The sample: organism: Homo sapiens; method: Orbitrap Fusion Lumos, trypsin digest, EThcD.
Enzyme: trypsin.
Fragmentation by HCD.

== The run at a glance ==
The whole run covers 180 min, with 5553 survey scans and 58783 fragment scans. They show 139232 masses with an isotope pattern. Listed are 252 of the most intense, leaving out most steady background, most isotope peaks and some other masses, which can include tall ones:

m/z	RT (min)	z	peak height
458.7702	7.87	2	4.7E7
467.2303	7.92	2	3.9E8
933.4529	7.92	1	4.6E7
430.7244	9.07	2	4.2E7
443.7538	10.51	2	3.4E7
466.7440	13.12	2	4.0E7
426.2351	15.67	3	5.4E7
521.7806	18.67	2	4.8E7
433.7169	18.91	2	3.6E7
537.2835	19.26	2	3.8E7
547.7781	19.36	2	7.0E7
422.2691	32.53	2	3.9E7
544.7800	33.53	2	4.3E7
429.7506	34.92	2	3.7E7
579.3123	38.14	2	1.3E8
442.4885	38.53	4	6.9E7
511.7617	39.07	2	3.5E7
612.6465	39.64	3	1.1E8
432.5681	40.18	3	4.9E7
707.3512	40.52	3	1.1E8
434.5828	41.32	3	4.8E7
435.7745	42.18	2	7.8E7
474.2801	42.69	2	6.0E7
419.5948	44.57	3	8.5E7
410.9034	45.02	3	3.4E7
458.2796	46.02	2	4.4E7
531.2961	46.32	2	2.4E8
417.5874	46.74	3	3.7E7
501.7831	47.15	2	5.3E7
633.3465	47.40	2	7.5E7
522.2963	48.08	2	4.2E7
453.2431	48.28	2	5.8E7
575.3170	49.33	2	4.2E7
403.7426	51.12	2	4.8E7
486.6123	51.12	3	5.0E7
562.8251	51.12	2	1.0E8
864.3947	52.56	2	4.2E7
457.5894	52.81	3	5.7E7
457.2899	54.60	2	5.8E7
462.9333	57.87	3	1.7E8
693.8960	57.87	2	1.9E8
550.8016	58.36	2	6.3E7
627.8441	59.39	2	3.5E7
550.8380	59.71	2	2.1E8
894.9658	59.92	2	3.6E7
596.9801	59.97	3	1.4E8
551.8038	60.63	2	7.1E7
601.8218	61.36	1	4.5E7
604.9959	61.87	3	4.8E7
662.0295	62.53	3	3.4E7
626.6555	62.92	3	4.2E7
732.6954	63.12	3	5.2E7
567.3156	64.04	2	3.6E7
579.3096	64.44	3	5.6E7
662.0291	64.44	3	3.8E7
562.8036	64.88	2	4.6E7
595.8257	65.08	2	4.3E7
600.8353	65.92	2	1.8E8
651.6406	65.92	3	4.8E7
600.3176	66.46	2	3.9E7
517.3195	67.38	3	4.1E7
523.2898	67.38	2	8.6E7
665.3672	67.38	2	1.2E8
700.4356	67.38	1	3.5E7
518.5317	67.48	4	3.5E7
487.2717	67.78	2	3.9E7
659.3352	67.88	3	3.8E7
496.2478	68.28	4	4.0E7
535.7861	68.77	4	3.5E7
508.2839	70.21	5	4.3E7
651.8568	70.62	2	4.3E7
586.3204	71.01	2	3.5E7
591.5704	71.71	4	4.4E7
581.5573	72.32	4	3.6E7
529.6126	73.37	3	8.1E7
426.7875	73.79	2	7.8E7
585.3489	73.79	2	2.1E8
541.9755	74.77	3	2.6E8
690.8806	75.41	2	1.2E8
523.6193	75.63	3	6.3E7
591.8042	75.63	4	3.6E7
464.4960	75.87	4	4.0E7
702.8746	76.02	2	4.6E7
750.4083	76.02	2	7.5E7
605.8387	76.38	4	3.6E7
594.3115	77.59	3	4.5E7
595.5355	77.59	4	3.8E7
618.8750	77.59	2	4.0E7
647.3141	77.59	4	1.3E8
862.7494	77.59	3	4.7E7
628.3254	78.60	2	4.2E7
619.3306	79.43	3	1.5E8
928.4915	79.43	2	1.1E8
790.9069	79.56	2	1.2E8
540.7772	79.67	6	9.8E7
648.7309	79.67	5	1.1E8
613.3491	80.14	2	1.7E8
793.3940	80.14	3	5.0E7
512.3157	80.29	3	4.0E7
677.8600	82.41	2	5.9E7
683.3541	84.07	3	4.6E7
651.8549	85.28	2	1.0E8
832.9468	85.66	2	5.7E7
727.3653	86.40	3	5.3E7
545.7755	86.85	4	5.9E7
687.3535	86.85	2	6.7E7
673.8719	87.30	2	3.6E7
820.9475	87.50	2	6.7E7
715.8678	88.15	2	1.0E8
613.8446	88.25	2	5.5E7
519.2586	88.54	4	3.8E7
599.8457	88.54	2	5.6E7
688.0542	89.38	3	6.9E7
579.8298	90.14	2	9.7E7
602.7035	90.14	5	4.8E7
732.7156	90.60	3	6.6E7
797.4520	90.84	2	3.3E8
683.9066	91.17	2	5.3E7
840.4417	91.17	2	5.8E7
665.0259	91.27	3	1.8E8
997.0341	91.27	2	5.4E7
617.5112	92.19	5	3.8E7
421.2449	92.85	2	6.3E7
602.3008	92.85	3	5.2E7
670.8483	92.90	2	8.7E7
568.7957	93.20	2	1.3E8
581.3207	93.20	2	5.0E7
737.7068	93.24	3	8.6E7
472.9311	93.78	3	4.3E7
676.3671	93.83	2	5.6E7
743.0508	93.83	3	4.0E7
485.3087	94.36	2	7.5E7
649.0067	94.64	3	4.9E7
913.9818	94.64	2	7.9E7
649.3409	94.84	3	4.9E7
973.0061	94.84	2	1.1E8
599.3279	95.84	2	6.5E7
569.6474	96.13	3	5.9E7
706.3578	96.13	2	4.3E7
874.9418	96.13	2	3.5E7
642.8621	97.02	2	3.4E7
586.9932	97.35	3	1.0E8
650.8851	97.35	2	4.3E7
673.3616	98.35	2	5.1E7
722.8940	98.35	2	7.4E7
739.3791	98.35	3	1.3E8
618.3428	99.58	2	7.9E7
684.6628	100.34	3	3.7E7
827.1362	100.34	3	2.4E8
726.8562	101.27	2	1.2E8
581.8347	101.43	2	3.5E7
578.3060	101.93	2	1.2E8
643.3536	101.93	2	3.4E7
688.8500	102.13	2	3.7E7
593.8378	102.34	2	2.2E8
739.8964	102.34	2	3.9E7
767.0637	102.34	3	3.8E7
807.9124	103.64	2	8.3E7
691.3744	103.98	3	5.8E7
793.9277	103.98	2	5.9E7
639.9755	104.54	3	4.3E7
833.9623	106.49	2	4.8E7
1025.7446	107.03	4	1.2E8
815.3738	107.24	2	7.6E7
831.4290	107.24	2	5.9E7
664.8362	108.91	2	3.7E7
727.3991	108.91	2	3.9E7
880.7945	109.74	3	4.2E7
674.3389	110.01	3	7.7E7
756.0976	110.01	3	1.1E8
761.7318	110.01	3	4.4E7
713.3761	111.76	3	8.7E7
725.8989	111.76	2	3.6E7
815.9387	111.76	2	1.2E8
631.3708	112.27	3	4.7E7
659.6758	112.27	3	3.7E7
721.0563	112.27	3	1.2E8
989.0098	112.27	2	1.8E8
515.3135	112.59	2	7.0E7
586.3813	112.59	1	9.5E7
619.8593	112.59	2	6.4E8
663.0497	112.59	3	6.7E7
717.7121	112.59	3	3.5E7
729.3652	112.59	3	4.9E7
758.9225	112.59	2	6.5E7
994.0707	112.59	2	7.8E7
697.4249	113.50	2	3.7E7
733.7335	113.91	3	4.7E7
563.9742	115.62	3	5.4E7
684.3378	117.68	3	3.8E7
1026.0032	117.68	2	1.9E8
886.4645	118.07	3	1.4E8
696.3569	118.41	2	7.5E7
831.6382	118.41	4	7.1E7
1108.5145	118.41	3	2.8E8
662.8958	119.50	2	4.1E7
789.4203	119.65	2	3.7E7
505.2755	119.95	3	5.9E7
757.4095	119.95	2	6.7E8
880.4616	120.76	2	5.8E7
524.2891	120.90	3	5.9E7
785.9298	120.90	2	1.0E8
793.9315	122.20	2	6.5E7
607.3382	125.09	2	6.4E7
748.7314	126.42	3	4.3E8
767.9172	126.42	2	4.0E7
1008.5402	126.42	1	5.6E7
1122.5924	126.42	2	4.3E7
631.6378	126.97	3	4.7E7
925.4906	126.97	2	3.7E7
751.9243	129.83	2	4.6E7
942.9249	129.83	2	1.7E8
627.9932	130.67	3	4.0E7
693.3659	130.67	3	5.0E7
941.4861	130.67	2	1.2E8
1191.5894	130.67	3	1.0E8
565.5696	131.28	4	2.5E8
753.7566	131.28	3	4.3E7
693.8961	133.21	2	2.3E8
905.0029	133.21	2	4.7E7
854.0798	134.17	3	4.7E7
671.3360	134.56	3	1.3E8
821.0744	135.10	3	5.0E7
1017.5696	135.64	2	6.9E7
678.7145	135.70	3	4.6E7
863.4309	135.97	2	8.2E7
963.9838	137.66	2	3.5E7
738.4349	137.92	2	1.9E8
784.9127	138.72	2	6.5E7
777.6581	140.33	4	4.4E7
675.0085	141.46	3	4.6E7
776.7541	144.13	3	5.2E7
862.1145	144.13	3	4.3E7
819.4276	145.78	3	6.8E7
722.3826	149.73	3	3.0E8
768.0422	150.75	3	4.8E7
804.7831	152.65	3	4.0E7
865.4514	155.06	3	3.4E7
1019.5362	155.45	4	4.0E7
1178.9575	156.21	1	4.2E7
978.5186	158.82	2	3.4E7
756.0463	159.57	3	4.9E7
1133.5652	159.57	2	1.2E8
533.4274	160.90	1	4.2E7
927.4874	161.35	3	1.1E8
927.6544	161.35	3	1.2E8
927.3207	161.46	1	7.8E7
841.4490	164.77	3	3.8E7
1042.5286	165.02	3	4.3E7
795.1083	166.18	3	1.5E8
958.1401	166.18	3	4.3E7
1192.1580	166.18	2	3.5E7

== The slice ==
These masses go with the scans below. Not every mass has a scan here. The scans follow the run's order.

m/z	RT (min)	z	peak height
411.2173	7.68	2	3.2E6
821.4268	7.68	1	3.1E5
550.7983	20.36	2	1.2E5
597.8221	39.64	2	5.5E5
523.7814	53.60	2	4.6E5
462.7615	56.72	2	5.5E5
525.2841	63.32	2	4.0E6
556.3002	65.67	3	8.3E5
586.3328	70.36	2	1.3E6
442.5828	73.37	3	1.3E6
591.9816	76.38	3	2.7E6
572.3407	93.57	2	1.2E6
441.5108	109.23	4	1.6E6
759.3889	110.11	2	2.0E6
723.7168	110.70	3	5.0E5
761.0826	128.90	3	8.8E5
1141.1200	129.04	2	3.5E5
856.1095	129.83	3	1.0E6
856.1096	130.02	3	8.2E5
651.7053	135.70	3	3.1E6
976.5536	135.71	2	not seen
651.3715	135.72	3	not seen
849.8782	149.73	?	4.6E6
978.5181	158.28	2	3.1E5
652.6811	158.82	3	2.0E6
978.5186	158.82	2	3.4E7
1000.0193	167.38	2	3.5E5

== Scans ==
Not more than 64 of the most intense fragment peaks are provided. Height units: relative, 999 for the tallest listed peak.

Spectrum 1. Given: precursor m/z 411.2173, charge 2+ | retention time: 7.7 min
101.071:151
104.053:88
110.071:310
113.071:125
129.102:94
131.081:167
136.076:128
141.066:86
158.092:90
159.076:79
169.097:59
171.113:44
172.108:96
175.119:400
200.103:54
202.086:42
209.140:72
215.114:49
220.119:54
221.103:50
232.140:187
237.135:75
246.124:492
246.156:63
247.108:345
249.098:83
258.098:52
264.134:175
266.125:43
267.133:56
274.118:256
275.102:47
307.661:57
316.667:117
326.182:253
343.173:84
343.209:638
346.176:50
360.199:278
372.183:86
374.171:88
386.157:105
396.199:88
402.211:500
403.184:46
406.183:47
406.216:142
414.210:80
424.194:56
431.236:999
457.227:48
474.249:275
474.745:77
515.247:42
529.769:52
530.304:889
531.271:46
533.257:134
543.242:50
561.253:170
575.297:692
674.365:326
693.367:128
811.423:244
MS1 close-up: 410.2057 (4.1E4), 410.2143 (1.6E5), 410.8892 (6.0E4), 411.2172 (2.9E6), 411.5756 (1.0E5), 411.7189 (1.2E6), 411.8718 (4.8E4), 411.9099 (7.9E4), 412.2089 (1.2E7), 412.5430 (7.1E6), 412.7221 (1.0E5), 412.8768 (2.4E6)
Putative peptide: QYVAQGR
Chance of being right: 99%
Annotated peaks: 431.236 (y4), 530.304 (y5), 402.211 (parent-H2O++), 175.119 (y1), 360.199 (y3), 274.118 (b2-H2O), 232.140 (y2), 264.134 (a2), 101.071 (a1), 136.076 (imm. Y), 693.367 (y6), 172.108 (internal AQ-CO), 158.092 (y1-NH3), 374.171 (b3-NH3), 343.173 (y3-NH3), 414.210 (y4-NH3), 200.103 (internal AQ), 215.114 (y2-NH3), 275.102 (b2-NH3), 171.113 (internal VA)
Further peaks fit a co-eluting peptide: GTQHHVTMPAR, charge 3, m/z 412.21; its peaks: 159.076 (b2), 246.156 (y2), 343.209 (y3), 424.194 (b4), 474.249 (y4), 561.253 (b5), 575.297 (y5), 674.365 (y6), 811.423 (y7)

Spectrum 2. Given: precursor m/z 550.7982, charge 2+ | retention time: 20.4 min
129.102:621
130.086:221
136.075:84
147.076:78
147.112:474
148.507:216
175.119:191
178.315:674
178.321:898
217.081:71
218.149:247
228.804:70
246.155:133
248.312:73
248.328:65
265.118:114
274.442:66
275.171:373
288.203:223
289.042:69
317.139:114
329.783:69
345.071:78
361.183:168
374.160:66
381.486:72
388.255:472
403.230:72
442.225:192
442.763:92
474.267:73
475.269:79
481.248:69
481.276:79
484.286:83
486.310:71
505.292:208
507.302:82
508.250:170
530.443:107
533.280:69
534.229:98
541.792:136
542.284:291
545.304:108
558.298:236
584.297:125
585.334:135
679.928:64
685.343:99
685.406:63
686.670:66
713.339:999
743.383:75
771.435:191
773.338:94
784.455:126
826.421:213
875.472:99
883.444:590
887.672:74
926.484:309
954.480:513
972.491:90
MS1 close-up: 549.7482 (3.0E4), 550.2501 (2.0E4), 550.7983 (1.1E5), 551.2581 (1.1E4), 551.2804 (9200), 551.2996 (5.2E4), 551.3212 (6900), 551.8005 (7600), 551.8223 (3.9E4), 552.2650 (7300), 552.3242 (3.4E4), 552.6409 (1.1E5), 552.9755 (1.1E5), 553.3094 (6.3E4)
Putative peptide: C[Carbamidomethyl]RGPLELGAK
Chance of being right: 99%
Annotated peaks: 713.339 (b6), 129.102 (y1-H2O), 883.444 (b8), 954.480 (b9), 147.112 (y1), 388.255 (y4), 275.171 (y3), 926.484 (a9), 542.284 (parent-NH3++), 218.149 (y2), 130.086 (y1-NH3), 826.421 (b7), 442.225 (b8++), 541.792 (parent-H2O++), 784.455 (y8), 584.297 (b5), 317.139 (b2), 685.343 (a6), 374.160 (b3)

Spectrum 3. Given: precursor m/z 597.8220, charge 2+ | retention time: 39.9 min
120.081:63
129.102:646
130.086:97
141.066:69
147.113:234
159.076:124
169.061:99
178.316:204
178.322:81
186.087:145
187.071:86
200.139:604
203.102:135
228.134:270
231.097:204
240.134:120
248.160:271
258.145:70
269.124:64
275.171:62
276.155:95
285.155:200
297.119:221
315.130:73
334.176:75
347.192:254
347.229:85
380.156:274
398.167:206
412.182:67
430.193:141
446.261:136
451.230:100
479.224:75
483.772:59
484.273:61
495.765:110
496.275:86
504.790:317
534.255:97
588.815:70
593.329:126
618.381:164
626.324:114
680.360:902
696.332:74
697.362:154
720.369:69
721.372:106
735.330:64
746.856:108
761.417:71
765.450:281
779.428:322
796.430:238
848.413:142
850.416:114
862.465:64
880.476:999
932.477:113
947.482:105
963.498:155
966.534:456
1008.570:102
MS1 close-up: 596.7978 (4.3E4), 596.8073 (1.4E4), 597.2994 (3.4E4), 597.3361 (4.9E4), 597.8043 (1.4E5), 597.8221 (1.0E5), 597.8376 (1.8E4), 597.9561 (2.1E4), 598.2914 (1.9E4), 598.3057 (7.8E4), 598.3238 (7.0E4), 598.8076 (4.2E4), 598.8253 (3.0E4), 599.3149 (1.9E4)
Putative peptide: GEKDFSALVTK
Chance of being right: 99%
Annotated peaks: 880.476 (y8), 129.102 (y1-H2O), 504.790 (y9++), 765.450 (y7), 248.160 (y2), 147.113 (y1), 618.381 (y6), 848.413 (b8), 430.193 (b4), 159.076 (a2), 947.482 (b9), 1008.570 (y9), 169.061 (b2-H2O), 130.086 (y1-NH3), 496.275 (y9-NH3++), 187.071 (b2), 347.229 (y3), 588.815 (parent-H2O++), 412.182 (b4-H2O), 735.330 (b7), 862.465 (y8-H2O), 120.081 (imm. F)
Further peaks fit a co-eluting peptide: EGQTVSFVAEK, charge 2, m/z 597.80; its peaks: 276.155 (y2), 315.130 (b3), 347.192 (y3), 446.261 (y4), 593.329 (y5), 680.360 (y6), 779.428 (y7)

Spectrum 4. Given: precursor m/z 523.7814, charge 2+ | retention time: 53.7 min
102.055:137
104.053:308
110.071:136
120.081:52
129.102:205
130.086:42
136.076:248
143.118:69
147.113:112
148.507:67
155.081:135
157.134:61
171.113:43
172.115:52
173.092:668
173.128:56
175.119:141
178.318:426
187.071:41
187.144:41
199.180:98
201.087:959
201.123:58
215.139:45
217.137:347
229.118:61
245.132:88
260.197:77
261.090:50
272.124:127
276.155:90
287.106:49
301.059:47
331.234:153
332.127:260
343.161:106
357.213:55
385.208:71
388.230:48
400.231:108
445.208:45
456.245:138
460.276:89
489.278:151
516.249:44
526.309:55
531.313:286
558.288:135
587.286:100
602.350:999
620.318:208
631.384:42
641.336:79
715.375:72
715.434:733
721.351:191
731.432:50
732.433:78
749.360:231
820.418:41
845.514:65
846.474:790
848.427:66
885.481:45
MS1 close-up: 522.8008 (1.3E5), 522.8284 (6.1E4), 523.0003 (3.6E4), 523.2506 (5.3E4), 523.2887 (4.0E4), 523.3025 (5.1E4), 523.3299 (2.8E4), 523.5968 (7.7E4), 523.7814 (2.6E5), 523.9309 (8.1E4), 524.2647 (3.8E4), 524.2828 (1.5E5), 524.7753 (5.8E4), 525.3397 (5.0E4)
Putative peptide: AEMLAAEALK
Chance of being right: 99%
Annotated peaks: 602.350 (y6), 201.087 (b2), 846.474 (y8), 715.434 (y7), 173.092 (a2), 217.137 (internal ML-CO), 104.053 (imm. M), 531.313 (y5), 332.127 (b3), 129.102 (y1-H2O), 331.234 (y3), 102.055 (imm. E), 272.124 (internal AAE), 147.113 (y1), 343.161 (internal AAEA), 587.286 (b6), 460.276 (y4), 245.132 (internal ML), 260.197 (y2), 385.208 (internal LAAE), 261.090 (internal EM), 445.208 (b4), 516.249 (b5), 130.086 (y1-NH3)

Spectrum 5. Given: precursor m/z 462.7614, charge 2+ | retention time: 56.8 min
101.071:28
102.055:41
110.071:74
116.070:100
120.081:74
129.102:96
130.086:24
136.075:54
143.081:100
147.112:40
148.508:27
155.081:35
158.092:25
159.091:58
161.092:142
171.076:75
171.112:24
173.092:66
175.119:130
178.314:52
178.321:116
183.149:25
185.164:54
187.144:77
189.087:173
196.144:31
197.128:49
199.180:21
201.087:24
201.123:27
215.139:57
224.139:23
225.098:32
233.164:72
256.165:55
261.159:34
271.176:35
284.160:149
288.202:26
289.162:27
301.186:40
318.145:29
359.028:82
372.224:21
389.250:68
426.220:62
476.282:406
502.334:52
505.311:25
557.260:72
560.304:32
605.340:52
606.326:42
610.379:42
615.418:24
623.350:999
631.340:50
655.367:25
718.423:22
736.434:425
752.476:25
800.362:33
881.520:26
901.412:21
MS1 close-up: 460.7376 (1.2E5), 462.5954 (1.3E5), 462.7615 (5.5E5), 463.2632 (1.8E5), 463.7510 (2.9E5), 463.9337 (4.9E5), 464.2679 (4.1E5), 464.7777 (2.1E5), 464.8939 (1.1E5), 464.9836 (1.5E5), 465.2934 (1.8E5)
Putative peptide: STIFSTLR
Chance of being right: 99%
Annotated peaks: 623.350 (y5), 736.434 (y6), 476.282 (y4), 189.087 (b2), 284.160 (b3-H2O), 161.092 (a2), 175.119 (y1), 187.144 (internal TI-CO), 171.076 (b2-H2O), 120.081 (imm. F), 233.164 (internal IF-CO), 389.250 (y3), 215.139 (internal TI), 605.340 (y5-H2O), 197.128 (internal TI-H2O), 606.326 (y5-NH3), 271.176 (y2-NH3), 261.159 (internal IF), 288.202 (y2), 158.092 (y1-NH3), 718.423 (y6-H2O), 372.224 (y3-NH3)
Further peaks fit a co-eluting peptide: AEEGQDPIKEHLLLTR, charge 4, m/z 463.00; its peaks: 201.087 (b2), 502.334 (y4), 615.418 (y5), 752.476 (y6), 881.520 (y7)

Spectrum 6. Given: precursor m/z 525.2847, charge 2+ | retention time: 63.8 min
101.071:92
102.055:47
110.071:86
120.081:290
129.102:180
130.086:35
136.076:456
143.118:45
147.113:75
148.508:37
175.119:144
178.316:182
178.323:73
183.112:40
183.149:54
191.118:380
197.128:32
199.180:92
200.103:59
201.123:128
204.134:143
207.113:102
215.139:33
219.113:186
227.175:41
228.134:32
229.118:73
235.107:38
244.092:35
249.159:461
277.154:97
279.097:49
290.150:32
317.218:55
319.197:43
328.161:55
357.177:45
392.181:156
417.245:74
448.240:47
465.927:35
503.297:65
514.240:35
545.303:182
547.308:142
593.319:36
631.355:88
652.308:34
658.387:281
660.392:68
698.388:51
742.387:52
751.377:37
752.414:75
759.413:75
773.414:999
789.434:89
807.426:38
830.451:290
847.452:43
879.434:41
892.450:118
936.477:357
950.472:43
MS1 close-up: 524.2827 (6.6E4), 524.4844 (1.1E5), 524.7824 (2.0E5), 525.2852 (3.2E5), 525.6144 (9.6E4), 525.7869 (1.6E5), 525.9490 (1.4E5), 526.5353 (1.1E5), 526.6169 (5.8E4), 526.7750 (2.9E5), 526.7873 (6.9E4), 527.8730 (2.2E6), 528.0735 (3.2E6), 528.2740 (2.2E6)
Putative peptide: LYDIQLER
Chance of being right: 98%
Annotated peaks: 773.414 (y6), 249.159 (a2), 136.076 (imm. Y), 936.477 (y7), 658.387 (y5), 545.303 (y4), 392.181 (b3), 175.119 (y1), 201.123 (internal DI-CO), 277.154 (b2), 101.071 (imm. Q), 417.245 (y3), 229.118 (internal DI), 279.097 (internal YD), 102.055 (imm. E), 357.177 (internal DIQ)
Further peaks fit a co-eluting peptide: VAQVDGFWK, charge 2, m/z 525.27; its peaks: 147.113 (y1), 652.308 (y5), 751.377 (y6), 879.434 (y7), 950.472 (y8)

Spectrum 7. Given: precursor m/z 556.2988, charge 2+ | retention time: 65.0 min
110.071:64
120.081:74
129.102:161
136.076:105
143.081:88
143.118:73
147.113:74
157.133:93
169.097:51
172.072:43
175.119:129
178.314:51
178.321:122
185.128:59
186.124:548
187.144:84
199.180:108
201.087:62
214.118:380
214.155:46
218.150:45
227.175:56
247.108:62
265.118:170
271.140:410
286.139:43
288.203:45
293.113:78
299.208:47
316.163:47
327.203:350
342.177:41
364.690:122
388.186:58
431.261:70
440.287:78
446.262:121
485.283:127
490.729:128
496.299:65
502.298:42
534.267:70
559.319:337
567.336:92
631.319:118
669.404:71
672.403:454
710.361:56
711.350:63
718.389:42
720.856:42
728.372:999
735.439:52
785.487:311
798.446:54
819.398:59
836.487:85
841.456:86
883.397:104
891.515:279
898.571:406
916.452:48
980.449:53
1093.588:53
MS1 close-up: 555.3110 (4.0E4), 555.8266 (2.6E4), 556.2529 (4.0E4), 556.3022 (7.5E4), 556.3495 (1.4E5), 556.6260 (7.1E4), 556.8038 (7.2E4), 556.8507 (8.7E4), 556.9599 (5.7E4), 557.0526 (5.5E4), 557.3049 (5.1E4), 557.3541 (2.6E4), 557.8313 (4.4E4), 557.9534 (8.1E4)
Putative peptide: AAQLPPPFDR
Chance of being right: 95%
Annotated peaks: 728.372 (y6), 271.140 (b3), 175.119 (y1), 364.690 (y6++), 631.319 (y5), 143.081 (b2), 841.456 (y7), 120.081 (imm. F), 534.267 (y4), 711.350 (y6-NH3), 710.361 (y6-H2O), 316.163 (y5++)

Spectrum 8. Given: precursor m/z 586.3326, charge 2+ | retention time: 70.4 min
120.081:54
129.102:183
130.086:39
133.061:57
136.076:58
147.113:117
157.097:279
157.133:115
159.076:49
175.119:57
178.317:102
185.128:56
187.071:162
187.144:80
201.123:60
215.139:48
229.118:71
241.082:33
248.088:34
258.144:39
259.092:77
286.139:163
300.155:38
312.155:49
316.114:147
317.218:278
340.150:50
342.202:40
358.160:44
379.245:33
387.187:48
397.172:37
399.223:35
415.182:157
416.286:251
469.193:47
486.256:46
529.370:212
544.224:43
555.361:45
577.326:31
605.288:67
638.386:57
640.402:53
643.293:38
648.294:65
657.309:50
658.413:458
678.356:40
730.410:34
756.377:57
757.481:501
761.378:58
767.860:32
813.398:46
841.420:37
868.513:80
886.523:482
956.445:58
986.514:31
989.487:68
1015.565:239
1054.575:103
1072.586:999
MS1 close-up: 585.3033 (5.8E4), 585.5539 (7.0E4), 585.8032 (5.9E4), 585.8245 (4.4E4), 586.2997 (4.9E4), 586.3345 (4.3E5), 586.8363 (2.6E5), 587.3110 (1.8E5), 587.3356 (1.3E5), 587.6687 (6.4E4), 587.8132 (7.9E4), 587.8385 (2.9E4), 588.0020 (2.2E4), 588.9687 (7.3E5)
Putative peptide: ADLVDEIVGLK
Chance of being right: 99%
Annotated peaks: 658.413 (y6), 317.218 (y3), 416.286 (y4), 529.370 (y5), 129.102 (y1-H2O), 187.071 (b2), 147.113 (y1), 756.377 (b7), 640.402 (y6-H2O), 340.150 (internal DEI-H2O), 159.076 (a2), 358.160 (internal DEI), 342.202 (internal EIV), 130.086 (y1-NH3), 300.155 (b3), 643.293 (b6), 399.223 (b4), 577.326 (parent-H2O++)

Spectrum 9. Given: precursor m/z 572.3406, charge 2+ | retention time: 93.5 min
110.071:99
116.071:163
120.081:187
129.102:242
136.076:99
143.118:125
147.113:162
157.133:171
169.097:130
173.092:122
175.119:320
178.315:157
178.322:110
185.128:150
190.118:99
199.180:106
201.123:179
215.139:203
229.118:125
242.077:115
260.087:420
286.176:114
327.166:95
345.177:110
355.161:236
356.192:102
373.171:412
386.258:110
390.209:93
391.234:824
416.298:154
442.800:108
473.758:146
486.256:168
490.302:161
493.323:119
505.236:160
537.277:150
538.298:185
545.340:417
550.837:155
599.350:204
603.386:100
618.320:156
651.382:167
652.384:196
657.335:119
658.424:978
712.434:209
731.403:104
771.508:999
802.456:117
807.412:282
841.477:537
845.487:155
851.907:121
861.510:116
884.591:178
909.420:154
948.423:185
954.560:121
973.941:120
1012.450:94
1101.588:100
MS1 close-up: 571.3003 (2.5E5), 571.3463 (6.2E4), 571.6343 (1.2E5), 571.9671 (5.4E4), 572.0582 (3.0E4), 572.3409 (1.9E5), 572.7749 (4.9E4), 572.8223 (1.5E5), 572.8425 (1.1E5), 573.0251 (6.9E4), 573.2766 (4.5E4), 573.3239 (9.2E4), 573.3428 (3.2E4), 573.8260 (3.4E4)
Putative peptide: [Carbamyl]-DTLLLELKR
Chance of being right: 85%
Annotated peaks: 771.508 (y6), 658.424 (y5), 260.087 (b2), 545.340 (y4), 373.171 (b3), 175.119 (y1), 355.161 (b3-H2O), 215.139 (internal TL), 884.591 (y7), 486.256 (b4), 416.298 (y3), 493.323 (y8++), 242.077 (b2-H2O), 386.258 (y6++), 345.177 (a3), 442.800 (y7++)

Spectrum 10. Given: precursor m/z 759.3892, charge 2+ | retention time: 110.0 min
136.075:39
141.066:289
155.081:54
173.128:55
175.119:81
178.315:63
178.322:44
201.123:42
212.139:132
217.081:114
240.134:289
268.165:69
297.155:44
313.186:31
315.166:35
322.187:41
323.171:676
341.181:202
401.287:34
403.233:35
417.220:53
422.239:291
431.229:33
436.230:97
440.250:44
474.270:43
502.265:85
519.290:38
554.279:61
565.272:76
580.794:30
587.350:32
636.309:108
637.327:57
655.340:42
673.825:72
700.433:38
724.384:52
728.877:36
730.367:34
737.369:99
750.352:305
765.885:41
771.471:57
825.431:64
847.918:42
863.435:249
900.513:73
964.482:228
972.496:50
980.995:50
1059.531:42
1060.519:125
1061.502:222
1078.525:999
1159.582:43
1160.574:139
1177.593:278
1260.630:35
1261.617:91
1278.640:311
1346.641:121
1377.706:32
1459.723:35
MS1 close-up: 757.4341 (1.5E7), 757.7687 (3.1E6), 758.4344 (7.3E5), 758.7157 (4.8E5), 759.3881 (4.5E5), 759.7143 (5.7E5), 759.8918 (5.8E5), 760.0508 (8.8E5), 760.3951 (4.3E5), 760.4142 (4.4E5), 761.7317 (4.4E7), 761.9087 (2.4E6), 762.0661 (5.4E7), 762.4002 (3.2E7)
Putative peptide: unassigned

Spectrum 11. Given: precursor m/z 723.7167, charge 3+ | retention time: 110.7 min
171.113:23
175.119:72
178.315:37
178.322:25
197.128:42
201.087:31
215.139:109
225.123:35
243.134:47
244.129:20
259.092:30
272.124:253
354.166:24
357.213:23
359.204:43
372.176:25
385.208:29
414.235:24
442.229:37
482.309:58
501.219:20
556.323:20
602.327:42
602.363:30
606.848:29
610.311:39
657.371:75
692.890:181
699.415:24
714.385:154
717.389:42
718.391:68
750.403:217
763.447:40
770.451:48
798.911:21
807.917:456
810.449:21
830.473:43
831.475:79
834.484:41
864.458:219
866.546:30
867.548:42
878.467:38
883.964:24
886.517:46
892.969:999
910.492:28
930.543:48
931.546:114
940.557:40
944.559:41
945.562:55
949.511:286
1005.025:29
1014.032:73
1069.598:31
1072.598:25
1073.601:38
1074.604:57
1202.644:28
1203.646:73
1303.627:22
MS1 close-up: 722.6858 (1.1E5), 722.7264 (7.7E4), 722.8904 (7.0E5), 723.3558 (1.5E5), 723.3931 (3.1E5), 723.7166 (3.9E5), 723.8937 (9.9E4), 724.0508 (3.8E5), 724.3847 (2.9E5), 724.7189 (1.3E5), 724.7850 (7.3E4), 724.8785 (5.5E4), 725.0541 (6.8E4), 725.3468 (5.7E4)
Putative peptide: AAELGLDDATTALAMSRPPLR
Chance of being right: 99%
Annotated peaks: 892.969 (y17++), 807.917 (y15++), 949.511 (y18++), 272.124 (b3), 864.458 (y16++), 750.403 (y14++), 692.890 (y13++), 657.371 (y12++), 1014.032 (y19++), 175.119 (y1), 482.309 (y4), 442.229 (b5), 201.087 (internal AE), 1005.025 (y19-H2O++), 606.848 (y11++), 385.208 (b4), 910.492 (y8-NH3), 414.235 (a5), 883.964 (y17-H2O++), 171.113 (internal LG), 357.213 (a4), 798.911 (y15-H2O++), 556.323 (y10++), 244.129 (a3)
Further peaks fit a co-eluting peptide: ELEELLDALKDR, charge 2, m/z 722.39; its peaks: 243.134 (b2), 372.176 (b3), 501.219 (b4), 602.363 (y5), 717.389 (y6), 830.473 (y7), 1072.598 (y9)

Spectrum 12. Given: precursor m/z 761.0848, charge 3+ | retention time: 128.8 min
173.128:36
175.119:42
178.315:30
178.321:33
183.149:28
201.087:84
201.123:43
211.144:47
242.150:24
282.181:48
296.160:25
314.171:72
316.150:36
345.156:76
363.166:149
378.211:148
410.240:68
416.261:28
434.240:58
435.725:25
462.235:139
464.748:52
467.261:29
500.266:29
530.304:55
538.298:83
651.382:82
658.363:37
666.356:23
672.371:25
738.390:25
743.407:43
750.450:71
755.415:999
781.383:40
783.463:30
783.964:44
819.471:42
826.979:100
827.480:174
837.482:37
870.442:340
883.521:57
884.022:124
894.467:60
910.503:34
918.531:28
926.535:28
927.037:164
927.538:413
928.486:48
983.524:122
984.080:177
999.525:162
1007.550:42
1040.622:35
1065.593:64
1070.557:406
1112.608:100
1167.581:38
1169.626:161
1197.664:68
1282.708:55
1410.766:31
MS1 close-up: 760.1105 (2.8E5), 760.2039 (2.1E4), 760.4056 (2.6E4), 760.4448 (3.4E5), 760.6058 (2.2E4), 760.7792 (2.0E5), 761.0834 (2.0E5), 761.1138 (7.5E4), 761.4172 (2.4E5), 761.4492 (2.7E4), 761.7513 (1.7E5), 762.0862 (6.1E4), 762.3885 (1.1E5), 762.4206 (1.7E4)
Putative peptide: FSQVPLAQGALVSLDPQNGAIR
Chance of being right: 99%
Annotated peaks: 755.415 (y7), 1070.557 (y10), 870.442 (y8), 999.525 (b10), 1169.626 (y11), 363.166 (b3), 378.211 (y7++), 462.235 (b4), 983.524 (y9), 1112.608 (b11), 538.298 (internal PLAQGA), 345.156 (b3-H2O), 410.240 (internal PLAQ), 434.240 (a4), 1282.708 (y12), 530.304 (y5), 282.181 (internal PLA), 928.486 (b9), 211.144 (internal PL), 743.407 (b7), 201.123 (internal SL), 175.119 (y1), 658.363 (y6), 316.150 (internal SLD), 173.128 (internal SL-CO), 910.503 (y18++), 1410.766 (y14), 467.261 (internal PLAQG), 416.261 (y4), 183.149 (internal PL-CO), 738.390 (y7-NH3), 435.725 (y8++), 672.371 (b6), 242.150 (internal GAL)

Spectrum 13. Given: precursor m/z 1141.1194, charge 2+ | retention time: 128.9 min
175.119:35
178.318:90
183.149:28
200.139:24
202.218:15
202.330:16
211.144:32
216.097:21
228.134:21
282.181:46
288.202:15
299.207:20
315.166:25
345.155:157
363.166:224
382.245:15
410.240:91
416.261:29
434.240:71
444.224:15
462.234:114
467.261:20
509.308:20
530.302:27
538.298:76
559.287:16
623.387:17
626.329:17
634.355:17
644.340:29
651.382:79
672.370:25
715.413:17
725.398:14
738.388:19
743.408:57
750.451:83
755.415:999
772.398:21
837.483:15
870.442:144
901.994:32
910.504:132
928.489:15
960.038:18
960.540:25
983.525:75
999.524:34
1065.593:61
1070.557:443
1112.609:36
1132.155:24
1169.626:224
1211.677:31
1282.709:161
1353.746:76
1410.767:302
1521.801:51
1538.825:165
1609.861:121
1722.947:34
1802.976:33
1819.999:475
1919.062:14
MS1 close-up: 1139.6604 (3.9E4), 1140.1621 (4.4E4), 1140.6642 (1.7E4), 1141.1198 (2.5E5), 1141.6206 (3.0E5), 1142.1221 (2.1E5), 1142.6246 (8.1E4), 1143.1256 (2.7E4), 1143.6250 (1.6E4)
The same neutral mass as scan 12, at another charge and at about the same time. Shared peaks include scan 12's y7, y8, y9, y10, y11, y12, y14 and y18++.
Putative peptide: FSQVPLAQGALVSLDPQNGAIR
Chance of being right: 99%
Annotated peaks: 755.415 (y7), 1819.999 (y18), 1070.557 (y10), 1410.767 (y14), 1169.626 (y11), 363.166 (b3), 1538.825 (y15), 1282.709 (y12), 345.155 (b3-H2O), 870.442 (y8), 910.504 (y18++), 1609.861 (y16), 462.234 (b4), 410.240 (internal PLAQ), 538.298 (internal PLAQGA), 1353.746 (y13), 983.525 (y9), 434.240 (a4), 743.408 (b7), 1521.801 (y15-NH3), 282.181 (internal PLA), 1112.609 (b11), 175.119 (y1), 999.524 (b10), 1722.947 (y17), 1802.976 (y18-NH3), 211.144 (internal PL), 901.994 (y18-NH3++), 1211.677 (b12), 416.261 (y4), 183.149 (internal PL-CO), 530.302 (y5), 672.370 (b6), 315.166 (internal SQV), 960.540 (y19++ iso1), 200.139 (internal QV-CO), 228.134 (internal QV), 216.097 (internal SQ), 467.261 (internal PLAQG), 738.388 (y7-NH3), 960.038 (y19++), 715.413 (a7), 559.287 (b5), 928.489 (b9), 444.224 (b4-H2O), 288.202 (y2), 1919.062 (y19), 725.398 (b7-H2O)

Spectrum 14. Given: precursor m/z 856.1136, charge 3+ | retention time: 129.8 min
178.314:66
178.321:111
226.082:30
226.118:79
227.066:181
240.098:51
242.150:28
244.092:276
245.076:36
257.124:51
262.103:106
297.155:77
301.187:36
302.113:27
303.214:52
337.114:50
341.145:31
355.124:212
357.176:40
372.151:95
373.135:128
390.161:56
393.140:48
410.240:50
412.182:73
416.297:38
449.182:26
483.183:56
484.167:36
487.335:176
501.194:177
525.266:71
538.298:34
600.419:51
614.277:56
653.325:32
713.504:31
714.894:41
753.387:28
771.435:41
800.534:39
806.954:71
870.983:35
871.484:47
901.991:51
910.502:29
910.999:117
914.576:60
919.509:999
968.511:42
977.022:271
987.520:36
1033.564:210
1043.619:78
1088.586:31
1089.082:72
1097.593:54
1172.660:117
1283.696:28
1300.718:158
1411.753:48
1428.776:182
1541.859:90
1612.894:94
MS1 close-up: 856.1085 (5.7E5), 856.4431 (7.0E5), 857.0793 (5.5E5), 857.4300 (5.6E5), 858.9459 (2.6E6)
Putative peptide: [Acetyl]-SDQQLDPQALQQEENSLIALRK
Chance of being right: 90%
Annotated peaks: 919.509 (y16++), 244.092 (internal DQ), 977.022 (y17++), 355.124 (b3-H2O), 1033.564 (y18++), 1428.776 (y12), 227.066 (b2-H2O), 501.194 (b4), 487.335 (y4), 1300.718 (y11), 373.135 (b3), 910.999 (y16-NH3++), 1172.660 (y10), 372.151 (internal DQQ), 1612.894 (y14), 1541.859 (y13), 226.118 (internal PQ), 1043.619 (y9), 297.155 (internal PQA), 412.182 (internal DPQA), 1089.082 (y19-NH3++), 806.954 (y14++), 914.576 (y8), 483.183 (b4-H2O), 614.277 (b5), 1097.593 (y19++), 303.214 (y2), 600.419 (y5), 257.124 (internal QQ), 410.240 (internal PQAL), 1411.753 (y12-NH3), 871.484 (y15++ iso1), 968.511 (y17-NH3++), 714.894 (y12++), 771.435 (y13++), 357.176 (internal QLD), 800.534 (y7), 416.297 (y3), 245.076 (b2), 484.167 (b4-NH3), 870.983 (y15++), 538.298 (internal PQALQ), 341.145 (internal DPQ), 713.504 (y6), 1088.586 (y19-H2O++), 910.502 (y16-H2O++), 242.150 (internal QL), 1283.696 (y11-NH3)

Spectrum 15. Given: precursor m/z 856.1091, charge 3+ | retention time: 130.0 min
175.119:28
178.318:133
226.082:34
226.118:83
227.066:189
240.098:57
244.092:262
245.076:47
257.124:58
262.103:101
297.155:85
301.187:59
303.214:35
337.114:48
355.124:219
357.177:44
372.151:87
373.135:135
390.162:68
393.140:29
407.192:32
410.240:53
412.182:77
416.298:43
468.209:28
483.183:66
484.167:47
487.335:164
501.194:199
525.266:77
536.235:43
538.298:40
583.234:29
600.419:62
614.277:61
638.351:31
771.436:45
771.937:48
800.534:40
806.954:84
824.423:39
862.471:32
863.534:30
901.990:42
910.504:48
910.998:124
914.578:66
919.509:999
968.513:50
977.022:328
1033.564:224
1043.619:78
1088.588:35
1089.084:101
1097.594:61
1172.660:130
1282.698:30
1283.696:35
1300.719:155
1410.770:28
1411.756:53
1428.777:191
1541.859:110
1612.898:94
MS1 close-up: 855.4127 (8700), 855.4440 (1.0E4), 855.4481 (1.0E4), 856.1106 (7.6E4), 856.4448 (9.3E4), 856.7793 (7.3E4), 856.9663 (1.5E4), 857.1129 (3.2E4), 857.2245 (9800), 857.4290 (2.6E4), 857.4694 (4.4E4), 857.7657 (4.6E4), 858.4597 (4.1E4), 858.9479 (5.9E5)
The same precursor as scan 14 and at about the same time. The peaks in common include scan 14's y13, y13++, y14, y14++, y16++, y17++, y18++ and y19++.
Putative peptide: [Acetyl]-SDQQLDPQALQQEENSLIALRK
Chance of being right: 99%
Annotated peaks: 919.509 (y16++), 977.022 (y17++), 244.092 (internal DQ), 1033.564 (y18++), 355.124 (b3-H2O), 501.194 (b4), 1428.777 (y12), 227.066 (b2-H2O), 487.335 (y4), 1300.719 (y11), 373.135 (b3), 1172.660 (y10), 910.998 (y16-NH3++), 1541.859 (y13), 1089.084 (y19-NH3++), 1612.898 (y14), 372.151 (internal DQQ), 297.155 (internal PQA), 806.954 (y14++), 226.118 (internal PQ), 1043.619 (y9), 412.182 (internal DPQA), 914.578 (y8), 483.183 (b4-H2O), 600.419 (y5), 1097.594 (y19++), 614.277 (b5), 257.124 (internal QQ), 410.240 (internal PQAL), 1411.756 (y12-NH3), 968.513 (y17-NH3++), 771.937 (y13++ iso1), 910.504 (y16-H2O++), 245.076 (b2), 484.167 (b4-NH3), 771.436 (y13++), 357.177 (internal QLD), 416.298 (y3), 800.534 (y7), 538.298 (internal PQALQ), 1283.696 (y11-NH3), 1088.588 (y19-H2O++), 303.214 (y2), 862.471 (y15-NH3++), 1282.698 (y11-H2O), 1410.770 (y12-H2O)

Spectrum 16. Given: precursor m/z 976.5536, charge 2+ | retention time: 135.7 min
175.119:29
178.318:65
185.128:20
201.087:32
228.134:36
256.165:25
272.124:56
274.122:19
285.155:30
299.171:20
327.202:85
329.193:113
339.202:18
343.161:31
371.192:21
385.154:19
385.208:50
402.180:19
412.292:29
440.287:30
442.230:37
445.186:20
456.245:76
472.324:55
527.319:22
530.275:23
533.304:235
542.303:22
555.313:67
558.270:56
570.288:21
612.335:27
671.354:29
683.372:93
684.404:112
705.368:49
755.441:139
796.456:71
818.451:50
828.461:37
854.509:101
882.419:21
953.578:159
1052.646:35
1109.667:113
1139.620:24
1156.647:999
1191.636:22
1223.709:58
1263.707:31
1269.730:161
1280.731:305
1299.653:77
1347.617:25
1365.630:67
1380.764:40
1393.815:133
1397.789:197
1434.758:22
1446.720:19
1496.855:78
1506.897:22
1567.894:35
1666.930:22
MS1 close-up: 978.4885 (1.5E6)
Putative peptide: AIAEAVQIPQILYNVPGR
Chance of being right: 99%
Annotated peaks: 1156.647 (y10), 1397.789 (y12), 1269.730 (y11), 329.193 (y3), 683.372 (b7), 1496.855 (y13), 456.245 (b5), 796.456 (b8), 555.313 (b6), 272.124 (internal AEA), 818.451 (y7), 385.208 (b4), 705.368 (y6), 1380.764 (y12-NH3), 228.134 (internal VQ), 1567.894 (y14), 201.087 (internal AE), 175.119 (y1), 256.165 (b3), 1139.620 (y10-NH3), 527.319 (a6), 542.303 (y5), 371.192 (internal AEAV), 299.171 (internal AVQ), 185.128 (b2), 339.202 (internal QIP)

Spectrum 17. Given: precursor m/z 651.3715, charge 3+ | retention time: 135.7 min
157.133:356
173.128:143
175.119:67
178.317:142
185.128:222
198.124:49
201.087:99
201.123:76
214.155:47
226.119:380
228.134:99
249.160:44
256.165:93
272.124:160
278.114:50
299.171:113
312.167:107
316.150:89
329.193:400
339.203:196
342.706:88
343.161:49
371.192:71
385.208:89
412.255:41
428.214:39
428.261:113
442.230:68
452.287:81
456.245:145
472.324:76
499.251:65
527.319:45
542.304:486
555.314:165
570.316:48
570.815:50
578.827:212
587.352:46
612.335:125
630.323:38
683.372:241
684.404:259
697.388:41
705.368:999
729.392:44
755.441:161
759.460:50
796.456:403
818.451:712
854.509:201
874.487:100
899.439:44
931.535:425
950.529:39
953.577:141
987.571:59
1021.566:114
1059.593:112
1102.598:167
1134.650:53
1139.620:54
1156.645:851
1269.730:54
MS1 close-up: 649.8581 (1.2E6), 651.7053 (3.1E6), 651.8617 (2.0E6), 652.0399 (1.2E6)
Same neutral mass as scan 16, at another charge and at about the same time. The peaks in common include that scan's b8, y1, y3, y5, y6, y7, y10 and y11.
Putative peptide: AIAEAVQIPQILYNVPGR
Chance of being right: 99%
Annotated peaks: 705.368 (y6), 1156.645 (y10), 818.451 (y7), 542.304 (y5), 931.535 (y8), 796.456 (b8), 329.193 (y3), 226.119 (internal PQ), 157.133 (a2), 683.372 (b7), 185.128 (b2), 578.827 (y10++), 339.203 (internal QIP), 555.314 (b6), 272.124 (internal AEA), 456.245 (b5), 1021.566 (b10), 299.171 (internal AVQ), 428.261 (y4), 1059.593 (y9), 312.167 (y3-NH3), 201.087 (internal AE), 228.134 (internal VQ), 256.165 (b3), 385.208 (b4), 452.287 (internal IPQI), 371.192 (internal AEAV), 175.119 (y1), 1139.620 (y10-NH3), 1269.730 (y11), 1134.650 (b11), 278.114 (internal YN), 570.815 (y10-NH3++ iso1), 198.124 (internal PQ-CO), 570.316 (y10-NH3++), 527.319 (a6), 729.392 (internal PQILYN), 412.255 (internal AVQI), 428.214 (internal EAVQ)

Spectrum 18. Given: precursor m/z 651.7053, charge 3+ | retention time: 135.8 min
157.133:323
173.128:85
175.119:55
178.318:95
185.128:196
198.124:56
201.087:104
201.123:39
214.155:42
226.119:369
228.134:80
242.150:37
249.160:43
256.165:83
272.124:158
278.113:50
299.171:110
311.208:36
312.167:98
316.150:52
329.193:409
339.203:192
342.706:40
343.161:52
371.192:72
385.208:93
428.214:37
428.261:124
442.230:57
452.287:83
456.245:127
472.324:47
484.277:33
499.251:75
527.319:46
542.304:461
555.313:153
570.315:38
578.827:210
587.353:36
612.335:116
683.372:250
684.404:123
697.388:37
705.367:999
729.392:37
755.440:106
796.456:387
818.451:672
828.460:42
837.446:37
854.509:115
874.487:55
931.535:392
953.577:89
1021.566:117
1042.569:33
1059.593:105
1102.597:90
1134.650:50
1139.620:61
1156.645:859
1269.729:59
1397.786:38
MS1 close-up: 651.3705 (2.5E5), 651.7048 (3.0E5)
Putative peptide: AIAEAVQIPQILYNVPGR isolated at M+1
Chance of being right: 99%
Annotated peaks: 705.367 (y6), 1156.645 (y10), 818.451 (y7), 542.304 (y5), 329.193 (y3), 931.535 (y8), 796.456 (b8), 226.119 (internal PQ), 157.133 (a2), 683.372 (b7), 578.827 (y10++), 185.128 (b2), 339.203 (internal QIP), 272.124 (internal AEA), 555.313 (b6), 456.245 (b5), 428.261 (y4), 1021.566 (b10), 299.171 (internal AVQ), 1059.593 (y9), 201.087 (internal AE), 312.167 (y3-NH3), 385.208 (b4), 256.165 (b3), 452.287 (internal IPQI), 228.134 (internal VQ), 371.192 (internal AEAV), 1139.620 (y10-NH3), 1269.729 (y11), 198.124 (internal PQ-CO), 175.119 (y1), 278.113 (internal YN), 1134.650 (b11), 527.319 (a6), 214.155 (internal QI-CO), 570.315 (y10-NH3++), 1397.786 (y12), 428.214 (internal EAVQ), 242.150 (internal QI), 729.392 (internal PQILYN), 1042.569 (y9-NH3)

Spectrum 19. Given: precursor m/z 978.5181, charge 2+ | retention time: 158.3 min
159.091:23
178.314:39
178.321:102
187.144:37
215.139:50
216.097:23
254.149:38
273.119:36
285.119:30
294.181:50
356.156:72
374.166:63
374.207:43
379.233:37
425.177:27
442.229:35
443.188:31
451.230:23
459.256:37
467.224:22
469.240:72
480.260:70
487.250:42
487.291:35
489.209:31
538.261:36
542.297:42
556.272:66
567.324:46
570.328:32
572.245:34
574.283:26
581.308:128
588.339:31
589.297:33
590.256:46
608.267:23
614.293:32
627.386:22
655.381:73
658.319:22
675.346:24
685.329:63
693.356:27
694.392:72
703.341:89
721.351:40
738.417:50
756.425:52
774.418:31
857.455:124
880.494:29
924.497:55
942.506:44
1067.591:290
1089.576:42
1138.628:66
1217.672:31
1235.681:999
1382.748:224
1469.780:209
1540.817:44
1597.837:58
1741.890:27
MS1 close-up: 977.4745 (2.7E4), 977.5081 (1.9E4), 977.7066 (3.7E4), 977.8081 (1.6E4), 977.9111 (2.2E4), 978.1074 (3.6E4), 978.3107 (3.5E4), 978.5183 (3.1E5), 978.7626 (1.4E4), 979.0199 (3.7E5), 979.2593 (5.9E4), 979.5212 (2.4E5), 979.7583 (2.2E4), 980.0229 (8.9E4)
Putative peptide: LTGSGASFPAPIYLTWFK
Chance of being right: 99%
Annotated peaks: 1235.681 (y10), 1067.591 (y8), 1382.748 (y11), 1469.780 (y12), 581.308 (y4), 857.455 (y6), 703.341 (b8-H2O), 655.381 (internal PAPIYL), 469.240 (b6-H2O), 694.392 (y5), 480.260 (y3), 556.272 (b7-H2O), 1138.628 (y9), 1597.837 (y14), 215.139 (b2), 294.181 (y2), 1540.817 (y13), 374.207 (internal PIY), 487.250 (b6), 542.297 (internal PAPIY), 721.351 (b8), 254.149 (b3-H2O), 379.233 (internal PAPI), 459.256 (a6), 187.144 (a2), 273.119 (internal GSGA), 487.291 (internal PIYL), 1217.672 (y10-H2O), 774.418 (internal PIYLTW), 588.339 (internal PIYLT), 1741.890 (y16), 693.356 (a8), 574.283 (b7), 159.091 (imm. W), 216.097 (internal SGA)

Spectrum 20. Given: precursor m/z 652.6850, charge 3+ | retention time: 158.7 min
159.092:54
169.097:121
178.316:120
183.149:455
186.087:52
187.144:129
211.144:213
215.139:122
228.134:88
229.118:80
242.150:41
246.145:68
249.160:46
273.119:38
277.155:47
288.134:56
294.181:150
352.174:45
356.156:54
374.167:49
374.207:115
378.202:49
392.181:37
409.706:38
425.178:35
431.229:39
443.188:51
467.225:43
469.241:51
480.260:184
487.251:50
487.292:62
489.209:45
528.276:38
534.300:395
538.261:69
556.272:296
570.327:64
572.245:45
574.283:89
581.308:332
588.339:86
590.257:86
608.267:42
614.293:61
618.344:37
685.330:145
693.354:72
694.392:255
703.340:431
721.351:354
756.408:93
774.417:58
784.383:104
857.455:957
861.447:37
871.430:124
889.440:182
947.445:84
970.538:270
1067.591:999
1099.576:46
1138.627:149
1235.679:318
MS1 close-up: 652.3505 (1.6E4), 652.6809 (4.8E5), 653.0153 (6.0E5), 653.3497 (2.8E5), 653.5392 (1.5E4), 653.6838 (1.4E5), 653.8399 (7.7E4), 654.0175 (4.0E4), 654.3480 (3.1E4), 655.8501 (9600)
The same neutral mass as scan 19, in a different charge state and at about the same time. Shared peaks include scan 19's y2, y3, y4, y5, y6, y8, y9 and y10.
Putative peptide: LTGSGASFPAPIYLTWFK
Chance of being right: 90%
Annotated peaks: 1067.591 (y8), 857.455 (y6), 183.149 (internal PI-CO), 703.340 (b8-H2O), 534.300 (y8++), 721.351 (b8), 581.308 (y4), 1235.679 (y10), 556.272 (b7-H2O), 970.538 (y7), 694.392 (y5), 211.144 (internal PI), 480.260 (y3), 889.440 (b10), 294.181 (y2), 1138.627 (y9), 187.144 (a2), 871.430 (b10-H2O), 215.139 (b2), 169.097 (internal PA), 374.207 (internal PIY), 574.283 (b7), 588.339 (internal PIYLT), 693.354 (a8), 487.292 (internal PIYL), 774.417 (internal PIYLTW), 288.134 (internal TW), 159.092 (imm. W), 469.241 (b6-H2O), 487.251 (b6), 378.202 (internal YLT), 277.155 (y2-NH3), 1099.576 (b12), 273.119 (internal GSGA), 618.344 (y10++), 861.447 (a10)

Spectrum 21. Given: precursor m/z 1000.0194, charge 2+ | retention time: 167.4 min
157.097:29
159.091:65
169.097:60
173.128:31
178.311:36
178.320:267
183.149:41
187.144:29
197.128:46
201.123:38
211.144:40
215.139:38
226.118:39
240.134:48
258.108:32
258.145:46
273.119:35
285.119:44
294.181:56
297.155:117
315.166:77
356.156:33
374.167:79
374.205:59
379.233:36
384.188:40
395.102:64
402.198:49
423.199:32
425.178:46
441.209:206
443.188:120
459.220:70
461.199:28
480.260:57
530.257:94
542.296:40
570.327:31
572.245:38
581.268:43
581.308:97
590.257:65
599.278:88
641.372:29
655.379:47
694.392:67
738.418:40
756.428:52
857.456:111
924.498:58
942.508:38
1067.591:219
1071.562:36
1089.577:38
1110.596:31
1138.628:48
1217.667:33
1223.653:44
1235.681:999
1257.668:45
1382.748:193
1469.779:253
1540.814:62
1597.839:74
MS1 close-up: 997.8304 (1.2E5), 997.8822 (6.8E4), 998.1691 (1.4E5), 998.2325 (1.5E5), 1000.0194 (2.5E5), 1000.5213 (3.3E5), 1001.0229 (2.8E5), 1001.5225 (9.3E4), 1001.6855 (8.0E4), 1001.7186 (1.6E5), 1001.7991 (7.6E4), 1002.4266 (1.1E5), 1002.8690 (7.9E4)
Against scan 20, the neutral mass is about 42.99 Da heavier. The peaks in common include scan 20's y2, y3, y4, y5, y6, y8, y9 and y10.
Putative peptide: [Carbamyl]-LTGSGASFPAPIYLTWFK
Chance of being right: 85%
Annotated peaks: 1235.681 (y10), 1469.779 (y12), 1067.591 (y8), 441.209 (b5-H2O), 1382.748 (y11), 297.155 (b3-H2O), 857.456 (y6), 581.308 (y4), 530.257 (b6), 599.278 (b7-H2O), 315.166 (b3), 1597.839 (y14), 459.220 (b5), 694.392 (y5), 159.091 (imm. W), 1540.814 (y13), 169.097 (internal PA), 374.205 (a4), 480.260 (y3), 294.181 (y2), 402.198 (b4), 240.134 (b2-H2O), 1138.628 (y9), 655.379 (internal PAPIYL), 197.128 (internal LT-H2O), 258.145 (b2), 183.149 (internal PI-CO), 384.188 (b4-H2O), 542.296 (internal PAPIY), 211.144 (internal PI), 215.139 (internal LT), 379.233 (internal PAPI), 273.119 (internal GSGA), 1217.667 (y10-H2O), 187.144 (internal LT-CO), 157.097 (b1)

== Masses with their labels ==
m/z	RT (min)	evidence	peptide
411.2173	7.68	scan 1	QYVAQGR
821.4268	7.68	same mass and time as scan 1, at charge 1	QYVAQGR
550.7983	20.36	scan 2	C[Carbamidomethyl]RGPLELGAK
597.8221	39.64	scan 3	GEKDFSALVTK
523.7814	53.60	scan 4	AEMLAAEALK
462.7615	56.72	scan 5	STIFSTLR
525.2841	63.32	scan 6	LYDIQLER
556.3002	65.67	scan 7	AAQLPPPFDR
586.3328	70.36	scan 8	ADLVDEIVGLK
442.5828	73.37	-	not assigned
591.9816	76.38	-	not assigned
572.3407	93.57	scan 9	[Carbamyl]-DTLLLELKR
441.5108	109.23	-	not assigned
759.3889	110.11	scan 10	not assigned
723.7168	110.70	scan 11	AAELGLDDATTALAMSRPPLR
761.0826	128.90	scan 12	FSQVPLAQGALVSLDPQNGAIR
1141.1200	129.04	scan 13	FSQVPLAQGALVSLDPQNGAIR
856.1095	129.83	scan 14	[Acetyl]-SDQQLDPQALQQEENSLIALRK
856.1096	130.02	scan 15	[Acetyl]-SDQQLDPQALQQEENSLIALRK
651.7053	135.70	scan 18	AIAEAVQIPQILYNVPGR isolated at M+1
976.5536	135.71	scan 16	AIAEAVQIPQILYNVPGR
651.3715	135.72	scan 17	AIAEAVQIPQILYNVPGR
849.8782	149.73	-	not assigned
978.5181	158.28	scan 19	LTGSGASFPAPIYLTWFK
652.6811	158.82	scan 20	LTGSGASFPAPIYLTWFK
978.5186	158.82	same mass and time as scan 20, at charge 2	LTGSGASFPAPIYLTWFK
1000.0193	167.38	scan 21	[Carbamyl]-LTGSGASFPAPIYLTWFK